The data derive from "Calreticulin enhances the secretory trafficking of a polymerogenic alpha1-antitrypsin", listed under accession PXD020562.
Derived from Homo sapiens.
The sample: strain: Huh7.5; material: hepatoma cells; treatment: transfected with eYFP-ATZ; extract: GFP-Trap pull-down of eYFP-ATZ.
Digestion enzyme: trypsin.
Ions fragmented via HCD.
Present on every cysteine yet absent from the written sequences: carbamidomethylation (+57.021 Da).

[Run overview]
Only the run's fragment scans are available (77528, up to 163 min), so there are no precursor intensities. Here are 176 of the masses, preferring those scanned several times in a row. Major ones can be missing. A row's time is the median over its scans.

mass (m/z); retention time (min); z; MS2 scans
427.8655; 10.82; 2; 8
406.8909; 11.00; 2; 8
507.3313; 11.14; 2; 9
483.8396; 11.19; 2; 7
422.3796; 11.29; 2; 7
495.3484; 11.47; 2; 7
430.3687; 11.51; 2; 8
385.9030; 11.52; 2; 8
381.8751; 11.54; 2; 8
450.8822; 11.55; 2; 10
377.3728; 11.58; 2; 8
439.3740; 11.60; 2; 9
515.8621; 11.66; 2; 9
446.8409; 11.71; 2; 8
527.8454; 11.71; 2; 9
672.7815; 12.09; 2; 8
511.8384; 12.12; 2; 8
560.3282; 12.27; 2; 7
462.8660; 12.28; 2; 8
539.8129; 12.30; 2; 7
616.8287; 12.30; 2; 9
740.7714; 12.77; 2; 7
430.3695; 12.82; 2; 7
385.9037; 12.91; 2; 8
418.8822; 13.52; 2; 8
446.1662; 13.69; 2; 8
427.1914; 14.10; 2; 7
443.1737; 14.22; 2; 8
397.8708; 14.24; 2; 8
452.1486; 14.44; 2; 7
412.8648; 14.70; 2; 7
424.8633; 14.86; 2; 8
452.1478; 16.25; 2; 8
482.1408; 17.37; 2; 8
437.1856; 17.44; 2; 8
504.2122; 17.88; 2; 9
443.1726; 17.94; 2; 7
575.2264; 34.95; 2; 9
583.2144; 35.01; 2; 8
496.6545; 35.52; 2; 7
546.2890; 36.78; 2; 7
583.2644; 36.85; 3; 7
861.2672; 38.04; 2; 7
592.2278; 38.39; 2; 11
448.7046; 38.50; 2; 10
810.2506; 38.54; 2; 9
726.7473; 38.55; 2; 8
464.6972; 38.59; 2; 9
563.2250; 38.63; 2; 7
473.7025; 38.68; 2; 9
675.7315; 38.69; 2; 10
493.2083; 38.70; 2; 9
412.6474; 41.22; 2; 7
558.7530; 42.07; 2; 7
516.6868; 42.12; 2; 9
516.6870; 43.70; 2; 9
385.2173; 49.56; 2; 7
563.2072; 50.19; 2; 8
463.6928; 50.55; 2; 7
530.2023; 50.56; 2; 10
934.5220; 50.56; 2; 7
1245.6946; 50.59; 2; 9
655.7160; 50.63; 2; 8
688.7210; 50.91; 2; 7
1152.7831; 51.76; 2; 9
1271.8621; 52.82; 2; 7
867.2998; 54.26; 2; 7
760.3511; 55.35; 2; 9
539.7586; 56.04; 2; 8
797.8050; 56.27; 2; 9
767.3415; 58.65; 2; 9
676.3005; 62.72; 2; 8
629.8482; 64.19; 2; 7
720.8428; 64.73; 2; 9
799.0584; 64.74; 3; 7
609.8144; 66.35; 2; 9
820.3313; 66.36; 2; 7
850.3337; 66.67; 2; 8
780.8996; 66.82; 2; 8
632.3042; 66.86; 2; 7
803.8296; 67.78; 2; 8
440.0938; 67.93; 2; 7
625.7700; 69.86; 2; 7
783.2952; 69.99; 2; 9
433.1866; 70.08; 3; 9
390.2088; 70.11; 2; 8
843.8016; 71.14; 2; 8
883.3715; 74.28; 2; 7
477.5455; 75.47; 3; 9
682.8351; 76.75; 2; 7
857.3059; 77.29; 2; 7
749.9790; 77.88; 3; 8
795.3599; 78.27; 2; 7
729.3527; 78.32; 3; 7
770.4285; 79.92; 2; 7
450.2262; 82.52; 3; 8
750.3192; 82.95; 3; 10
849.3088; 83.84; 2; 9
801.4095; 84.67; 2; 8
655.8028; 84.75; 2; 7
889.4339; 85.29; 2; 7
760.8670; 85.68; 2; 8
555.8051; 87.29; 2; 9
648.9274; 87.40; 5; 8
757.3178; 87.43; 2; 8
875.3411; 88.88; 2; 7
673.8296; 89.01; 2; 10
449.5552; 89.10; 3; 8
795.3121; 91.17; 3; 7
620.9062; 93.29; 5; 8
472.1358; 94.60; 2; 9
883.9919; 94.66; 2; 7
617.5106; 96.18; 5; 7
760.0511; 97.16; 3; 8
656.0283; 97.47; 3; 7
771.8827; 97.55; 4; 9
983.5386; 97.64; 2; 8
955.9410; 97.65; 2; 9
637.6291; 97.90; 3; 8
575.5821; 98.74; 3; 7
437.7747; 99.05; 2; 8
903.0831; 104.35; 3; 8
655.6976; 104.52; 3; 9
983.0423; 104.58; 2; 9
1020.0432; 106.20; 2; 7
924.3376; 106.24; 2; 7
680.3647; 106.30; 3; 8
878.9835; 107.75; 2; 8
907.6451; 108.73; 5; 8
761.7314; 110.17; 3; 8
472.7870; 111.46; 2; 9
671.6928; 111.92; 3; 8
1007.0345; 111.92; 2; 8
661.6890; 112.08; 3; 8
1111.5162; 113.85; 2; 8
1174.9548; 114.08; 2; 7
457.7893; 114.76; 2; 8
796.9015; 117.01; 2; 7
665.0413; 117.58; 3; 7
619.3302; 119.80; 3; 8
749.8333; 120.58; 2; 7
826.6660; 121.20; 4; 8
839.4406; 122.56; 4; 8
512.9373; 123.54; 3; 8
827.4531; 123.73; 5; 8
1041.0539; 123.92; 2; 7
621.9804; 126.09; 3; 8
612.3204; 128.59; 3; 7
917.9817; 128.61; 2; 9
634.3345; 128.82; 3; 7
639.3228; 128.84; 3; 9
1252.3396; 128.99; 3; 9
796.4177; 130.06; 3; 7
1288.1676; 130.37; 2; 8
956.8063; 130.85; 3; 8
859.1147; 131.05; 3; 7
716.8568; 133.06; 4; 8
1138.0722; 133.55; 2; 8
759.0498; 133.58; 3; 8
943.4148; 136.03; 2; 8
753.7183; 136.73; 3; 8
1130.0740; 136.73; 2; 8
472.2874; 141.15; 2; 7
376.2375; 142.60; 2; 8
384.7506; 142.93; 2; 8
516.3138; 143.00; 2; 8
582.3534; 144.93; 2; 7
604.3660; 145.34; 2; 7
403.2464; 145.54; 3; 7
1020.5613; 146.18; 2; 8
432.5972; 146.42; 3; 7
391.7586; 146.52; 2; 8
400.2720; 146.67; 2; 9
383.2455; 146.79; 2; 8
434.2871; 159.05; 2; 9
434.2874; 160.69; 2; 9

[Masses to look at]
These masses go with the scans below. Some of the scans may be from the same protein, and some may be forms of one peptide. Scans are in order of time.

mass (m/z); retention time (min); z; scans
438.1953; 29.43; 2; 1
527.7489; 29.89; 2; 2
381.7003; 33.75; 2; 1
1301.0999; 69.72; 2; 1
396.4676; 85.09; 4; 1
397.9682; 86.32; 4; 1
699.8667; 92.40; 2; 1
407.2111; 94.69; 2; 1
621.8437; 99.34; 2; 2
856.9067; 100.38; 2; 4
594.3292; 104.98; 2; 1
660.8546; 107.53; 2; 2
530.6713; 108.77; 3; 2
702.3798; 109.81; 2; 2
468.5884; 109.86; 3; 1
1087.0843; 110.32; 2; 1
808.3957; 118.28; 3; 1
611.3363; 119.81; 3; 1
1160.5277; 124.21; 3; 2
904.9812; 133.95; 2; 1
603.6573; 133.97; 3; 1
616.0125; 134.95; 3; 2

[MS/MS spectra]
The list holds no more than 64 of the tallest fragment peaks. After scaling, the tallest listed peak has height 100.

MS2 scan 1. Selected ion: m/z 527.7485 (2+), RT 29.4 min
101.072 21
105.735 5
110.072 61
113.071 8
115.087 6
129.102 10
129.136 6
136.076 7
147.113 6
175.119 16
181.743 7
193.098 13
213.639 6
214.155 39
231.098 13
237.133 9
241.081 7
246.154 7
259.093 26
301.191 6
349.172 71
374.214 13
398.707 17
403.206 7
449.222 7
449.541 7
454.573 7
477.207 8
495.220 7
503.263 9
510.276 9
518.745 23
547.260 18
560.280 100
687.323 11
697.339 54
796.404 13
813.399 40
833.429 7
Fragment annotation: 560.280 [y5]; 349.172 [y6^2]; 110.072 [Imm-H]; 697.339 [y6]; 259.093 [b2]; 518.745 [parent-H2O^2]; 101.072 [Imm-Q]; 398.707 [y7^2]; 175.119 [y1]; 374.214 [y3]; 231.098 [a2]; 796.404 [y7]; 237.133 [internal VH]; 503.263 [y4]; 477.207 [b4-H2O]; 241.081 [b2-H2O]; 495.220 [b4]
Putative peptide: EEVHGEAQR
Confidence: high, 99%
Source protein: Proteasome adapter and scaffold protein ECM29 (ECPAS, Q5VYK3)

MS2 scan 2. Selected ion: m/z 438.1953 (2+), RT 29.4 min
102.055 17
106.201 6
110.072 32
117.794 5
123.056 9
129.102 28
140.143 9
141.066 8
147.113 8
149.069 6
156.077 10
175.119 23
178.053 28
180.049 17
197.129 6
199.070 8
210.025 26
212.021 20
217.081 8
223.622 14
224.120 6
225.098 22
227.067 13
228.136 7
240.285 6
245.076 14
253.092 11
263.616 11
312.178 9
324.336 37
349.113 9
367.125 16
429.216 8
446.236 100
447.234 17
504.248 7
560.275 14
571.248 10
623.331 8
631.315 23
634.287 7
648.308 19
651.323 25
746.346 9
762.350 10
Fragment annotation: 446.236 [y4]; 631.315 [y6]; 175.119 [y1]; 102.055 [a1]; 245.076 [b2]; 560.275 [y5]; 223.622 [y4^2]; 227.067 [b2-H2O]; 746.346 [y7]; 429.216 [y4-NH3]; 217.081 [a2]
Putative peptide: EDANPSSR
Confidence: high, 99%
Source protein: tRNA (guanine(26)-N(2))-dimethyltransferase (TRMT1, Q9NXH9)

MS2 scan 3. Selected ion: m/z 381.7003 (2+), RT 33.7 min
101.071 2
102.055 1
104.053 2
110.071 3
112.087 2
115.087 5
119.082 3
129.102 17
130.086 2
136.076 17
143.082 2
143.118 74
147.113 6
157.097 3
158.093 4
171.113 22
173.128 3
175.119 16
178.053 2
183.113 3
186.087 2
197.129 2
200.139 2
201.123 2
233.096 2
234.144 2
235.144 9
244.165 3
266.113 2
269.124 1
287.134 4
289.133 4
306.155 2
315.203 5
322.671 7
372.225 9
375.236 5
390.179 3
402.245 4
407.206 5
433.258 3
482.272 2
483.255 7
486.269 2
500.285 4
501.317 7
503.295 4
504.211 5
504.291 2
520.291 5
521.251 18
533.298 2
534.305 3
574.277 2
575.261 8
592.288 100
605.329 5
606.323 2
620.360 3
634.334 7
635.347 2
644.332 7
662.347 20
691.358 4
Fragment annotation: 592.288 [y5]; 143.118 [a2]; 171.113 [b2]; 521.251 [y4]; 175.119 [y1]; 575.261 [y5-NH3]; 407.206 [y3]; 287.134 [internal ANT]; 289.133 [y2-NH3]; 158.093 [y1-NH3]; 691.358 [y6]; 390.179 [y3-NH3]; 574.277 [y5-H2O]; 104.053 [Imm-M]; 306.155 [y2]; 186.087 [internal AN]; 233.096 [internal TM]; 112.087 [Imm-R-NH3]; 269.124 [internal ANT-H2O]
Putative peptide: AVANTMR
Confidence: high, 99%
Source protein: T-complex protein 1 subunit epsilon (CCT5, P48643)

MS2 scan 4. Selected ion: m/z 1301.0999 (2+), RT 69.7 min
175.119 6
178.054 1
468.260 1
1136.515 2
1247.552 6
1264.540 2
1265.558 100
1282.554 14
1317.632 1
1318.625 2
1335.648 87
Fragment annotation: no ion series assigned
Putative peptide: unknown

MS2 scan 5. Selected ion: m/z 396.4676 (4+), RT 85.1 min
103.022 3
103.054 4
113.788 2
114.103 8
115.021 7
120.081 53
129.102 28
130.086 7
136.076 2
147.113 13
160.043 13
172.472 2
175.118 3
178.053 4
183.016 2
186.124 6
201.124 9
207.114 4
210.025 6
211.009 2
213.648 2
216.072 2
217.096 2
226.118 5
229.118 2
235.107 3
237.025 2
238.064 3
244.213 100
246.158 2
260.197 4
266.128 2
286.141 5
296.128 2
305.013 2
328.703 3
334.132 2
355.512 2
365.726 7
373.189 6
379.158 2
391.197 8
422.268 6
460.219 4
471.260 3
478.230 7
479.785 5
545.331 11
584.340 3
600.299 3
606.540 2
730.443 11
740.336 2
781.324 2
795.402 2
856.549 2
Fragment annotation: 120.081 [Imm-F]; 129.102 [y1-H2O]; 147.113 [y1]; 730.443 [y7]; 545.331 [y5]; 391.197 [b3]; 365.726 [y7^2]; 130.086 [y1-NH3]; 478.230 [b4]; 422.268 [y8^2]; 373.189 [b3-H2O]; 286.141 [internal DLG]; 479.785 [y9^2]; 226.118 [b2-H2O]; 460.219 [b4-H2O]; 260.197 [y2]; 328.703 [y6-NH3^2]
Putative peptide: DKFSFDLGKGEVIK
Confidence: high, 99%
Source protein: Peptidyl-prolyl cis-trans isomerase FKBP4 (FKBP4, Q02790)

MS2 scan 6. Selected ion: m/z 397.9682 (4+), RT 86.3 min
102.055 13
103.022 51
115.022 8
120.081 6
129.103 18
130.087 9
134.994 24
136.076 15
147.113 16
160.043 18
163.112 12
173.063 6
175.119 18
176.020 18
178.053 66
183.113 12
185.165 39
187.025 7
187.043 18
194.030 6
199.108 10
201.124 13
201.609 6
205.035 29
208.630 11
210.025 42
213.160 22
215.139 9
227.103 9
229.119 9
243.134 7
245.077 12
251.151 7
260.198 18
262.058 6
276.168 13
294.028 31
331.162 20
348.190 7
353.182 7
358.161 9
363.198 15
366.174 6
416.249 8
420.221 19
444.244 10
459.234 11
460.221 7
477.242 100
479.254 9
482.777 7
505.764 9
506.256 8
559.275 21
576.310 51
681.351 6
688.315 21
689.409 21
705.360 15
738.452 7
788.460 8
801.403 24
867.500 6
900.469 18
Fragment annotation: 477.242 [y5]; 576.310 [y6]; 801.403 [b7]; 688.315 [b6]; 559.275 [b5]; 331.162 [b3]; 420.221 [y4]; 175.119 [y1]; 900.469 [b8]; 363.198 [y3]; 276.168 [y2]; 102.055 [Imm-E]; 459.234 [y5-H2O]; 199.108 [b2-NH3]; 444.244 [b4]; 358.161 [internal IDE]; 416.249 [a4]; 788.460 [y8]; 201.609 [y4-H2O^2]
Putative peptide: KSDIDEIVLVGGSTR
Confidence: high, 99%
Source protein: Endoplasmic reticulum chaperone BiP (HSPA5, P11021)

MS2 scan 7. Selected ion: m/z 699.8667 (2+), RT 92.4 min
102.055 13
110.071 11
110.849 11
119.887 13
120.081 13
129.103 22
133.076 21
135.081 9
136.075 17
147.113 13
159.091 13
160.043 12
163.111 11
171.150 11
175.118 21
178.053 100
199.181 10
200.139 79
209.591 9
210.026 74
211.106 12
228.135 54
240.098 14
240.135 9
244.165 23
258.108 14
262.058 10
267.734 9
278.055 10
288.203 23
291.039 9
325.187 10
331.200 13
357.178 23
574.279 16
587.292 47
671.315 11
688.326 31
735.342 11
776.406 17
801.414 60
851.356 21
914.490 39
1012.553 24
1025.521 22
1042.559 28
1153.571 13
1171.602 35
Fragment annotation: 200.139 [a2]; 801.414 [y8]; 228.135 [b2]; 914.490 [y9]; 1171.602 [y11]; 688.326 [y7]; 1042.559 [y10]; 244.165 [y2]; 357.178 [b3]; 1025.521 [y10-NH3]; 129.103 [y1-H2O]; 574.279 [y6]; 258.108 [internal EQ]; 240.098 [internal EQ-H2O]; 147.113 [y1]; 102.055 [Imm-E]; 1153.571 [y11-H2O]; 331.200 [y3]; 211.106 [b2-NH3]
Putative peptide: NLEQILNGGESPK
Confidence: high, 99%
Source protein: Striatin-3 (STRN3, Q13033)

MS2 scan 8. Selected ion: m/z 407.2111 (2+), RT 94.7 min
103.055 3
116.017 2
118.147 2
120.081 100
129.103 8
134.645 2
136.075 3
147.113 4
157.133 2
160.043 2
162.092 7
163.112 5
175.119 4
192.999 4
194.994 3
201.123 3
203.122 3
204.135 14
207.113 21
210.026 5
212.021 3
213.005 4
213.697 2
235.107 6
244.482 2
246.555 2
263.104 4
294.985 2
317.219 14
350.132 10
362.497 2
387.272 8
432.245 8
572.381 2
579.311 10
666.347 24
Fragment annotation: 120.081 [Imm-F]; 666.347 [y6]; 207.113 [a2]; 204.135 [y2]; 317.219 [y3]; 579.311 [y5]; 129.103 [y1-H2O]; 432.245 [y4]; 235.107 [b2]; 147.113 [y1]; 263.104 [internal FD]
Putative peptide: FSFDLGK
Confidence: high, 99%
Source protein: Peptidyl-prolyl cis-trans isomerase FKBP4 (FKBP4, Q02790)

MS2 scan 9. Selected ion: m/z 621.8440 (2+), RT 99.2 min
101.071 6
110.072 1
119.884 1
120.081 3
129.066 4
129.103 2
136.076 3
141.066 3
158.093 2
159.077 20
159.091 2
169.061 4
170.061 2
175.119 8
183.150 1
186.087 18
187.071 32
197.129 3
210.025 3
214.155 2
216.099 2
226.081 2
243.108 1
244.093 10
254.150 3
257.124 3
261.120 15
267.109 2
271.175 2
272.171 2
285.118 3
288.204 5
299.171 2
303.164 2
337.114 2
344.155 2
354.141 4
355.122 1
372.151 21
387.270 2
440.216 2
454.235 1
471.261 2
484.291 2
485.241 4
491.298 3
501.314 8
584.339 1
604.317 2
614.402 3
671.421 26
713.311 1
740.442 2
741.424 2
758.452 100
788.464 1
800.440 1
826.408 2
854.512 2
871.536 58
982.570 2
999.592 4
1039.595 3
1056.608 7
Fragment annotation: 758.452 [y7]; 871.536 [y8]; 187.071 [b2]; 671.421 [y6]; 372.151 [b4]; 159.077 [a2]; 186.087 [internal GQ]; 244.093 [b3]; 501.314 [y4]; 175.119 [y1]; 1056.608 [y10]; 101.071 [Imm-Q]; 288.204 [y2]; 999.592 [y9]; 354.141 [b4-H2O]; 129.066 [internal AG]; 169.061 [b2-H2O]; 485.241 [b5]; 1039.595 [y10-NH3]; 257.124 [internal AGQ]; 614.402 [y5]; 491.298 [y9-H2O^2]; 344.155 [a4]; 226.081 [b3-H2O]; 741.424 [y7-NH3]; 387.270 [y3]; 299.171 [internal GQI]; 216.099 [a3]; 982.570 [y9-NH3]; 158.093 [y1-NH3]; 271.175 [y2-NH3]; 854.512 [y8-NH3]; 740.442 [y7-H2O]; 484.291 [y4-NH3]; 355.122 [b4-NH3]
Putative peptide: DAGQISGLNVLR
Confidence: high, 99%
Source protein: Stress-70 protein, mitochondrial (HSPA9, P38646)

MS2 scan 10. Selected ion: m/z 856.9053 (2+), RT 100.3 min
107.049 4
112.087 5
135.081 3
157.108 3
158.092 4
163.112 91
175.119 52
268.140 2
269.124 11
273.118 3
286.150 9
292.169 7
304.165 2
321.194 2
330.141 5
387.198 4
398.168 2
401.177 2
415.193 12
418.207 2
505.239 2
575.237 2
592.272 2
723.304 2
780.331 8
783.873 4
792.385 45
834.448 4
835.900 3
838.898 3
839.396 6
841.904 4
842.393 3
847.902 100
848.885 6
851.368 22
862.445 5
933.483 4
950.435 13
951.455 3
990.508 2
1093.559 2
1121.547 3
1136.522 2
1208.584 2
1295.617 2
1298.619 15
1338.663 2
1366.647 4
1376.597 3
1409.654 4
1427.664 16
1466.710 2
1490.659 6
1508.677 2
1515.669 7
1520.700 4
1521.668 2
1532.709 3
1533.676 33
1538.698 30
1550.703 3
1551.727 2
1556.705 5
Fragment annotation: 847.902 [parent-H2O^2]; 175.119 [y1]; 1538.698 [b15]; 112.087 [Imm-R-NH3]; 330.141 [y3-NH3]; 158.092 [y1-NH3]; 1520.700 [b15-H2O]; 1366.647 [b13]; 157.108 [y1-H2O]; 273.118 [y2-NH3]; 1466.710 [y14]; 1338.663 [y13]; 505.239 [y5]; 398.168 [internal PDGQ]; 1521.668 [b15-NH3]; 1208.584 [b11]
Putative peptide: VM(+15.99)QVSPDGQHLASGDR
Confidence: low, 45%
Competing matches: VM(+15.99)QVSPDGQHLSAGDR (very low, 5%)
Source protein: WD repeat-containing protein 62 (WDR62, O43379), if the peptide is right

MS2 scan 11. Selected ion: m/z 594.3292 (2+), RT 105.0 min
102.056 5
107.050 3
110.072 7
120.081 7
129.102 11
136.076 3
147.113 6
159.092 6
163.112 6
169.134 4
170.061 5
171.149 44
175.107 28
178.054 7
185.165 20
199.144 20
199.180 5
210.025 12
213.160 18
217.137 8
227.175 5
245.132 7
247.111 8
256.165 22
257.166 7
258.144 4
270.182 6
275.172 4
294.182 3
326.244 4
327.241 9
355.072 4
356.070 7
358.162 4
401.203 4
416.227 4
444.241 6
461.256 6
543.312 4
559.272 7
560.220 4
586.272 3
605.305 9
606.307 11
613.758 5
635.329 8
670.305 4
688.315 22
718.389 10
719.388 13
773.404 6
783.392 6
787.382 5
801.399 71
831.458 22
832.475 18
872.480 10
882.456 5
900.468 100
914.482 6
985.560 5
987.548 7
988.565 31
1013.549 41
Against scan 6, the neutral mass is about 401.20 Da lighter. The peaks in common include that scan's b4, b5, b6, b7 and b8. Moved by the same mass: that scan's y6 to 175.107 (y2 here).
Fragment annotation: 900.468 [b8]; 801.399 [b7]; 1013.549 [b9]; 175.107 [y2]; 688.315 [b6]; 559.272 [b5]; 773.404 [a7]; 444.241 [b4]; 270.182 [y3-H2O]; 783.392 [b7-H2O]; 985.560 [a9]; 102.056 [Imm-E]; 882.456 [b8-H2O]; 401.203 [b7^2]; 326.244 [internal IVL]; 358.162 [internal IDE]; 670.305 [b6-H2O]
Putative peptide: KSDIDEIVLVG
Confidence: high, 99%
Source protein: Endoplasmic reticulum chaperone BiP (HSPA5, P11021)

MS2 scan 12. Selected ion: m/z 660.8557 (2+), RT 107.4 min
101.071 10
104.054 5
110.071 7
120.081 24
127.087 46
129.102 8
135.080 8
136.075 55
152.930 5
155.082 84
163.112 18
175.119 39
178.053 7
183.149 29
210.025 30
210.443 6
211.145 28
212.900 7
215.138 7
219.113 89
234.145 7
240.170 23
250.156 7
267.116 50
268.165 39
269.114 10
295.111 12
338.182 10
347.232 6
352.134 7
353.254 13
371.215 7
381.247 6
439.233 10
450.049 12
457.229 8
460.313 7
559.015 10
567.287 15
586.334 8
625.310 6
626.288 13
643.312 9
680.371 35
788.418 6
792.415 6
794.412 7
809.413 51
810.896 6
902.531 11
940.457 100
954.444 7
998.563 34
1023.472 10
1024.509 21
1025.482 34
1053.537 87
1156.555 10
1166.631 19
Fragment annotation: 940.457 [y7]; 1053.537 [y8]; 155.082 [b2]; 136.075 [Imm-Y]; 809.413 [y6]; 127.087 [a2]; 268.165 [b3]; 175.119 [y1]; 680.371 [y5]; 183.149 [internal PI-CO]; 211.145 [internal PI]; 240.170 [a3]; 1166.631 [y9]; 567.287 [y4]; 353.254 [a4]; 338.182 [y2]; 439.233 [y3]; 101.071 [Imm-Q]; 250.156 [b3-H2O]; 381.247 [b4]; 104.054 [Imm-M]
Putative peptide: GPILMELQTYR
Confidence: high, 99%
Source protein: Pyruvate dehydrogenase E1 component subunit alpha, somatic form, mitochondrial (PDHA1, P08559) (or a close relative)

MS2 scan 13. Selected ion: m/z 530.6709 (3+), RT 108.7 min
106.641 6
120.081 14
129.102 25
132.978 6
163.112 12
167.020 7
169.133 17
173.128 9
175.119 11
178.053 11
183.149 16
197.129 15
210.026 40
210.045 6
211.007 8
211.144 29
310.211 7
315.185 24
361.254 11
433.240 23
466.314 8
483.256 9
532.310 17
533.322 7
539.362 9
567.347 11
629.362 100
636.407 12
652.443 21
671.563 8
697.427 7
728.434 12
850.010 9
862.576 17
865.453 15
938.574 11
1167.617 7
Fragment annotation: 629.362 [y6]; 211.144 [internal LP]; 129.102 [y1-H2O]; 315.185 [y6^2]; 433.240 [y4]; 652.443 [b6]; 169.133 [b3-H2O^2]; 532.310 [y5]; 862.576 [b8]; 183.149 [internal LP-CO]; 197.129 [internal VP]; 728.434 [y7]; 938.574 [y9]; 539.362 [b5]; 483.256 [internal PVSAQ]; 310.211 [internal PLV]
Putative peptide: LKLPSIPLVPVSAQK
Confidence: fairly high, 90%
Source protein: Mitochondrial import receptor subunit TOM34 (TOMM34, Q15785)

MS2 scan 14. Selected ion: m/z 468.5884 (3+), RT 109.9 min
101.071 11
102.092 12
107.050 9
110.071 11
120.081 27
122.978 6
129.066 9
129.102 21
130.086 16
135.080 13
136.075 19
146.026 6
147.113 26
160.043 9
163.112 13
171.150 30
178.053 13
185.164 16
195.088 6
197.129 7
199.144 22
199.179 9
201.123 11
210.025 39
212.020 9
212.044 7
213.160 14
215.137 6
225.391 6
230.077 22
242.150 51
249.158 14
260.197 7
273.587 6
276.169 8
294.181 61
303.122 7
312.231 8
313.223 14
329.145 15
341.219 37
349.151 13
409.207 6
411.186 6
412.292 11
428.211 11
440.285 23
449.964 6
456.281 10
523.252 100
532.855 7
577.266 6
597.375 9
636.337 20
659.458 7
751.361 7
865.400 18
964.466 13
Fragment annotation: 523.252 [y5]; 294.181 [y2]; 242.150 [b3]; 341.219 [b4]; 171.150 [internal VV-CO]; 120.081 [Imm-F]; 147.113 [y1]; 440.285 [b5]; 199.144 [internal VV]; 230.077 [internal ND]; 129.102 [y1-H2O]; 636.337 [y6]; 865.400 [y8]; 185.164 [internal LV-CO]; 130.086 [y1-NH3]; 329.145 [internal VND]; 313.223 [a4]; 213.160 [internal LV]; 964.466 [y9]; 412.292 [a5]; 101.071 [a2]; 428.211 [internal VVND]; 129.066 [b2]; 312.231 [internal LVV]; 276.169 [y2-H2O]; 751.361 [y7]; 409.207 [y3]
Putative peptide: GALVVVNDLGGDFK
Confidence: high, 99%
Source protein: Peroxisomal multifunctional enzyme type 2 (HSD17B4, P51659)

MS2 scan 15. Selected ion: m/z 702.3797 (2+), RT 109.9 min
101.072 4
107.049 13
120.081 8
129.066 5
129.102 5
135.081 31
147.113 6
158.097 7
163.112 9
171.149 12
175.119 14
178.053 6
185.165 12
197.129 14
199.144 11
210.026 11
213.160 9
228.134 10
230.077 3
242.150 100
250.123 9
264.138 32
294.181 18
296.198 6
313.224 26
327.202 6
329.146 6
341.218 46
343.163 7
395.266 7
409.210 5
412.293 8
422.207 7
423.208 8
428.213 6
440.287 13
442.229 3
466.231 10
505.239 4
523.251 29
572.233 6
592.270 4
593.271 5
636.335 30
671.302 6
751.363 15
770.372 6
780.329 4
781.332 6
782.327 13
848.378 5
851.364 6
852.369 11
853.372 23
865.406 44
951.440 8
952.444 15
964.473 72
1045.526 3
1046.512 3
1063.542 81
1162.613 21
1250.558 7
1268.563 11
The same neutral mass as scan 14, in a different charge state and at about the same time. Recurring here: that scan's y1, y2, y3, y5, y6, y7, y8 and y9.
Fragment annotation: 242.150 [b3]; 1063.542 [y10]; 964.473 [y9]; 341.218 [b4]; 865.406 [y8]; 636.335 [y6]; 523.251 [y5]; 313.224 [a4]; 1162.613 [y11]; 294.181 [y2]; 751.363 [y7]; 440.287 [b5]; 185.165 [internal LV-CO]; 171.149 [internal VV-CO]; 199.144 [internal VV]; 466.231 [y4]; 228.134 [internal LGG]; 213.160 [internal LV]; 120.081 [Imm-F]; 412.293 [a5]; 343.163 [internal NDL]; 329.146 [internal VND]; 147.113 [y1]; 428.213 [internal VVND]; 848.378 [y8-NH3]; 129.102 [y1-H2O]; 409.210 [y3]; 129.066 [b2]; 505.239 [y5-H2O]; 101.072 [a2]; 1045.526 [y10-H2O]; 1046.512 [y10-NH3]; 230.077 [internal ND]; 442.229 [internal VNDL]
Putative peptide: GALVVVNDLGGDFK
Confidence: high, 99%
Source protein: Peroxisomal multifunctional enzyme type 2 (HSD17B4, P51659)

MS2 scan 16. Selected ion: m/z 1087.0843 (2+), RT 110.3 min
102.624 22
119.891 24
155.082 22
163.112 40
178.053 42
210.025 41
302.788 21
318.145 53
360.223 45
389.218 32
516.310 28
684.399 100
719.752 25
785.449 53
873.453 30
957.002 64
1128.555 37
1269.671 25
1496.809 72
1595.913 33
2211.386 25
Fragment annotation: 684.399 [y7]; 1496.809 [y16]; 957.002 [y20^2]; 318.145 [internal PGY]; 785.449 [y8]; 360.223 [y3]; 516.310 [y5]; 1269.671 [y13]; 155.082 [internal PG]
Putative peptide: FLPGYVGGIQEGAVTPAGVVNK
Confidence: fairly high, 90%
Source protein: 7-dehydrocholesterol reductase (DHCR7, Q9UBM7)

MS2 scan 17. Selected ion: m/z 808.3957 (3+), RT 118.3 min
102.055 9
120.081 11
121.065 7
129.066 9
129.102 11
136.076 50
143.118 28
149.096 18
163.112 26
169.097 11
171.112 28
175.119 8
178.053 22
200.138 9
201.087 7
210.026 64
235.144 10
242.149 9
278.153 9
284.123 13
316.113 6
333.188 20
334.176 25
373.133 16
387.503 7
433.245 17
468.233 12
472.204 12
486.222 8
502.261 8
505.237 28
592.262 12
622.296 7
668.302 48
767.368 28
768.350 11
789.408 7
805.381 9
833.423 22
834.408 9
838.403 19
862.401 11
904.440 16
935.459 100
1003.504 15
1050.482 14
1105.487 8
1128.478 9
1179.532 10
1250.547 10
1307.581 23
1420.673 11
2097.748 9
Fragment annotation: 935.459 [y9]; 136.076 [Imm-Y]; 668.302 [y6]; 143.118 [a2]; 505.237 [y5]; 171.112 [b2]; 767.368 [y7]; 334.176 [b3]; 1307.581 [y13]; 333.188 [y3]; 838.403 [y8]; 433.245 [b4]; 373.133 [internal DDAA]; 904.440 [b9]; 1003.504 [b10]; 1050.482 [y10]; 284.123 [internal DPA]; 468.233 [y9^2]; 169.097 [internal PA]; 1420.673 [y14]; 1179.532 [y11]; 1250.547 [y12]; 242.149 [internal AAV]; 129.066 [internal GA]; 102.055 [Imm-E]; 175.119 [y1]; 201.087 [internal AE]; 316.113 [internal AED]
Putative peptide: AVYVVDDAAVLGAEDPAVYGDSAR
Confidence: high, 99%
Source protein: Protein KTI12 homolog (KTI12, Q96EK9)

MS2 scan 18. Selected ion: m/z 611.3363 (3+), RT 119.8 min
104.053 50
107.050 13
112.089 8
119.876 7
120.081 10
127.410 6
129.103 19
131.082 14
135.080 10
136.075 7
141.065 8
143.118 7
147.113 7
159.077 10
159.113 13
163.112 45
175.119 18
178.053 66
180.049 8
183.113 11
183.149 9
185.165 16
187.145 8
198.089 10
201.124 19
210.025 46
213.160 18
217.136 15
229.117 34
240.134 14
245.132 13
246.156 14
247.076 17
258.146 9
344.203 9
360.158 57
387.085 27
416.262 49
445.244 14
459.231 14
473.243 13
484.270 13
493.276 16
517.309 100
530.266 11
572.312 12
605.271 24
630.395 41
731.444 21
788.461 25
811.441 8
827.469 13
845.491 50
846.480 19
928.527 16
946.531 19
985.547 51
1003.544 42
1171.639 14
Fragment annotation: 517.309 [y5]; 360.158 [b3]; 985.547 [y11-H2O]; 104.053 [Imm-M]; 845.491 [y9]; 416.262 [y4]; 1003.544 [y11]; 630.395 [y6]; 229.117 [b2]; 788.461 [y8]; 731.444 [y7]; 201.124 [a2]; 946.531 [y10]; 213.160 [internal LV]; 175.119 [y1]; 247.076 [internal DM]; 185.165 [internal LV-CO]; 493.276 [y11-H2O^2]; 928.527 [y10-H2O]; 217.136 [internal ML-CO]; 246.156 [y2]; 240.134 [internal VAS-H2O]; 131.082 [internal AS-CO]; 445.244 [a4]; 1171.639 [y13-H2O]; 827.469 [y9-H2O]; 473.243 [b4]; 245.132 [internal ML]; 572.312 [b5]; 159.077 [internal AS]; 344.203 [internal MLV]; 258.146 [internal VAS]; 141.065 [internal AS-H2O]; 811.441 [b8-H2O]
Putative peptide: LDMLVASVGTGGTITGIAR
Confidence: high, 99%
Source protein: Cystathionine beta-synthase (CBS, P35520)

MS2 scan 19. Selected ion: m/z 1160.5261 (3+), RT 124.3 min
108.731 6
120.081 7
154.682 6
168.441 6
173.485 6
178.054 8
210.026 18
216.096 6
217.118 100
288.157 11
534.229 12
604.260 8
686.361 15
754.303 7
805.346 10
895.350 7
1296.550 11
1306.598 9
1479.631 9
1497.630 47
Fragment annotation: 217.118 [y2]; 1497.630 [b16]; 534.229 [b11^2]; 288.157 [y3]; 1296.550 [b14]; 1479.631 [b16-H2O]; 1306.598 [y13]; 604.260 [b13-H2O^2]; 120.081 [Imm-F]; 754.303 [b7]; 216.096 [internal SQ]
Putative peptide: HSQEQGSGGQASAASNPPSFFTTPTSDGAFELAPT
Confidence: low, 60%
Source protein: Dual specificity protein phosphatase 9 (DUSP9, Q99956), if the peptide is right

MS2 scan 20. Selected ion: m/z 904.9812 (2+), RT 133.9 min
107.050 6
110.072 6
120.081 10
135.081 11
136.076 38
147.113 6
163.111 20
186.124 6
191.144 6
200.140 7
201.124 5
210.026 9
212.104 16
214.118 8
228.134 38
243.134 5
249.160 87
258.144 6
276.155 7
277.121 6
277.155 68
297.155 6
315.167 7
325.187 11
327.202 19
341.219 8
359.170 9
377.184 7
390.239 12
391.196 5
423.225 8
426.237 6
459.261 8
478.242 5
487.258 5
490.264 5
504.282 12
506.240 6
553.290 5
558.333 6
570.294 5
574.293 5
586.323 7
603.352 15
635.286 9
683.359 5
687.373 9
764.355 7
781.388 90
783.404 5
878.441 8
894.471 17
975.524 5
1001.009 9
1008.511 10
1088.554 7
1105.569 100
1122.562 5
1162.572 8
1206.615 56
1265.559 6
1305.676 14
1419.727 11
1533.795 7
Fragment annotation: 1105.569 [y9]; 781.388 [y6]; 249.160 [a2]; 277.155 [b2]; 1206.615 [y10]; 136.076 [Imm-Y]; 228.134 [internal LN]; 327.202 [internal LNV]; 894.471 [y7]; 212.104 [internal PN]; 603.352 [b5]; 1305.676 [y11]; 390.239 [b3]; 504.282 [b4]; 1419.727 [y12]; 325.187 [internal PNL]; 120.081 [Imm-F]; 1008.511 [y8]; 359.170 [internal PNF]; 635.286 [internal PNFFE]; 687.373 [b6-NH3]; 214.118 [internal NV]; 423.225 [y3]; 341.219 [internal ILN]; 1533.795 [b13]; 764.355 [y6-NH3]; 315.167 [internal NVT]; 276.155 [y2]; 586.323 [b5-NH3]; 200.140 [internal LN-CO]; 147.113 [y1]; 258.144 [y2-H2O]; 426.237 [internal TPNL]; 297.155 [internal NVT-H2O]; 506.240 [internal PNFF]; 186.124 [internal NV-CO]; 553.290 [y9^2]; 570.294 [y4]; 487.258 [b4-NH3]; 201.124 [internal VT]
Putative peptide: YILNVTPNLPNFFEK
Confidence: high, 99%
Source protein: Dual specificity protein phosphatase 9 (DUSP9, Q99956)

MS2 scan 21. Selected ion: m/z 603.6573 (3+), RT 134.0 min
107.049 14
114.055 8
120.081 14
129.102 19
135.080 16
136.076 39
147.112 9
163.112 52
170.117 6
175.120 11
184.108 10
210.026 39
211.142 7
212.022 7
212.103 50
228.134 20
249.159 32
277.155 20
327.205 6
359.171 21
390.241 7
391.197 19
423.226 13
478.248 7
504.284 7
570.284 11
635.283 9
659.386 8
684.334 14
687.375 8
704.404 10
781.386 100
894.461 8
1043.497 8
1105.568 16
Same neutral mass as scan 20, in a different charge state and at about the same time. Shared peaks include scan 20's b3, b4, y1, y3, y4, y6, y7 and y9.
Fragment annotation: 781.386 [y6]; 212.103 [internal PN]; 136.076 [Imm-Y]; 249.159 [a2]; 359.171 [internal PNF]; 277.155 [b2]; 228.134 [internal LN]; 391.197 [y6^2]; 129.102 [y1-H2O]; 1105.568 [y9]; 120.081 [Imm-F]; 684.334 [y5]; 423.226 [y3]; 570.284 [y4]; 704.404 [b6]; 184.108 [internal PN-CO]; 147.112 [y1]; 635.283 [internal PNFFE]; 687.375 [b6-NH3]; 894.461 [y7]; 211.142 [internal LP]; 390.241 [b3]; 504.284 [b4]; 327.205 [internal LNV]
Putative peptide: YILNVTPNLPNFFEK
Confidence: high, 99%
Source protein: Dual specificity protein phosphatase 9 (DUSP9, Q99956)

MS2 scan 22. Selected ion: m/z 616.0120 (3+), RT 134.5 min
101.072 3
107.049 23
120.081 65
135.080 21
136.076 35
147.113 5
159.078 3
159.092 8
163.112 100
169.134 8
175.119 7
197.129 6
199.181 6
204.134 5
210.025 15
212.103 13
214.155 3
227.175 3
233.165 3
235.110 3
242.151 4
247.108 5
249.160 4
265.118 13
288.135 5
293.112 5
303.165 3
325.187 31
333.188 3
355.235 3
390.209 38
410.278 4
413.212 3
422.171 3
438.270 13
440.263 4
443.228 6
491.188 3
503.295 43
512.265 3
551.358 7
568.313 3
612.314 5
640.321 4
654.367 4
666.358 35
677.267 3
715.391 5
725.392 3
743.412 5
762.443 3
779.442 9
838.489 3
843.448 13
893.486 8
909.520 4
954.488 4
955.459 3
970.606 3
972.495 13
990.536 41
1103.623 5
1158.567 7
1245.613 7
Fragment annotation: 120.081 [Imm-F]; 503.295 [y5]; 990.536 [y9]; 390.209 [y4]; 136.076 [Imm-Y]; 666.358 [y6]; 325.187 [internal PVQ]; 438.270 [internal PVQI]; 212.103 [internal PN]; 779.442 [y7]; 893.486 [y8]; 169.134 [internal PV-CO]; 551.358 [internal PVQIL]; 175.119 [y1]; 197.129 [internal PV]; 199.181 [internal IL-CO]; 1103.623 [y10]; 743.412 [b7]; 612.314 [b6-H2O]; 288.135 [b3-H2O]; 242.151 [internal QI]; 838.489 [b8-H2O]; 235.110 [internal SF]; 227.175 [internal IL]; 214.155 [internal QI-CO]; 159.078 [b2]; 101.072 [Imm-Q]; 333.188 [y3]; 725.392 [b7-H2O]; 355.235 [internal QIL]
Putative peptide: ASFPVQILPNLYLGSAR
Confidence: high, 99%
Source protein: Dual specificity protein phosphatase 9 (DUSP9, Q99956)

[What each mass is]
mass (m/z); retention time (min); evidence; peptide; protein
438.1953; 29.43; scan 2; EDANPSSR; TRMT1
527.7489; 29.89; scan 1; EEVHGEAQR; ECPAS
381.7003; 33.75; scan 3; AVANTMR; CCT5
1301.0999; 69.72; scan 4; not assigned; -
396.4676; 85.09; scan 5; DKFSFDLGKGEVIK; FKBP4
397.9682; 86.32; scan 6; KSDIDEIVLVGGSTR; HSPA5
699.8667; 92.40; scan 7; NLEQILNGGESPK; STRN3
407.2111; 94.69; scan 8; FSFDLGK; FKBP4
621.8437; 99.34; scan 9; DAGQISGLNVLR; HSPA9
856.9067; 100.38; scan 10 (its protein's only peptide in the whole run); VM(+15.99)QVSPDGQHLASGDR (only a guess); WDR62, if the peptide is right (rests on one peptide)
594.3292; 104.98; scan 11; KSDIDEIVLVG; HSPA5
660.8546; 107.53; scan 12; GPILMELQTYR; PDHA1 (or a close relative)
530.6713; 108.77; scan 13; LKLPSIPLVPVSAQK; TOMM34
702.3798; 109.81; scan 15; GALVVVNDLGGDFK; HSD17B4
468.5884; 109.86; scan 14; GALVVVNDLGGDFK; HSD17B4
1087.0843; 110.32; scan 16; FLPGYVGGIQEGAVTPAGVVNK; DHCR7
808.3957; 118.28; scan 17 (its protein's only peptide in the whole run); AVYVVDDAAVLGAEDPAVYGDSAR; KTI12 (rests on one peptide)
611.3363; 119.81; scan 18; LDMLVASVGTGGTITGIAR; CBS
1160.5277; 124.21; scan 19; HSQEQGSGGQASAASNPPSFFTTPTSDGAFELAPT (uncertain); DUSP9, if the peptide is right
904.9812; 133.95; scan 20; YILNVTPNLPNFFEK; DUSP9
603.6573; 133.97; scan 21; YILNVTPNLPNFFEK; DUSP9
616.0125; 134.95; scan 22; ASFPVQILPNLYLGSAR; DUSP9

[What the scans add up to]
- Scans 5 and 8: 2 peptides of Peptidyl-prolyl cis-trans isomerase FKBP4 (FKBP4, Q02790). These scans cover residues 75-88 of its 459 residues.
- Scans 6 and 11: 2 peptides of Endoplasmic reticulum chaperone BiP (HSPA5, P11021). These scans cover residues 353-367 of its 654 residues.
- Scans 20, 21 and 22: 2 peptides of Dual specificity protein phosphatase 9 (DUSP9, Q99956). These scans cover residues 201-217 and 232-246 of its 384 residues. Scan 19 may belong here too.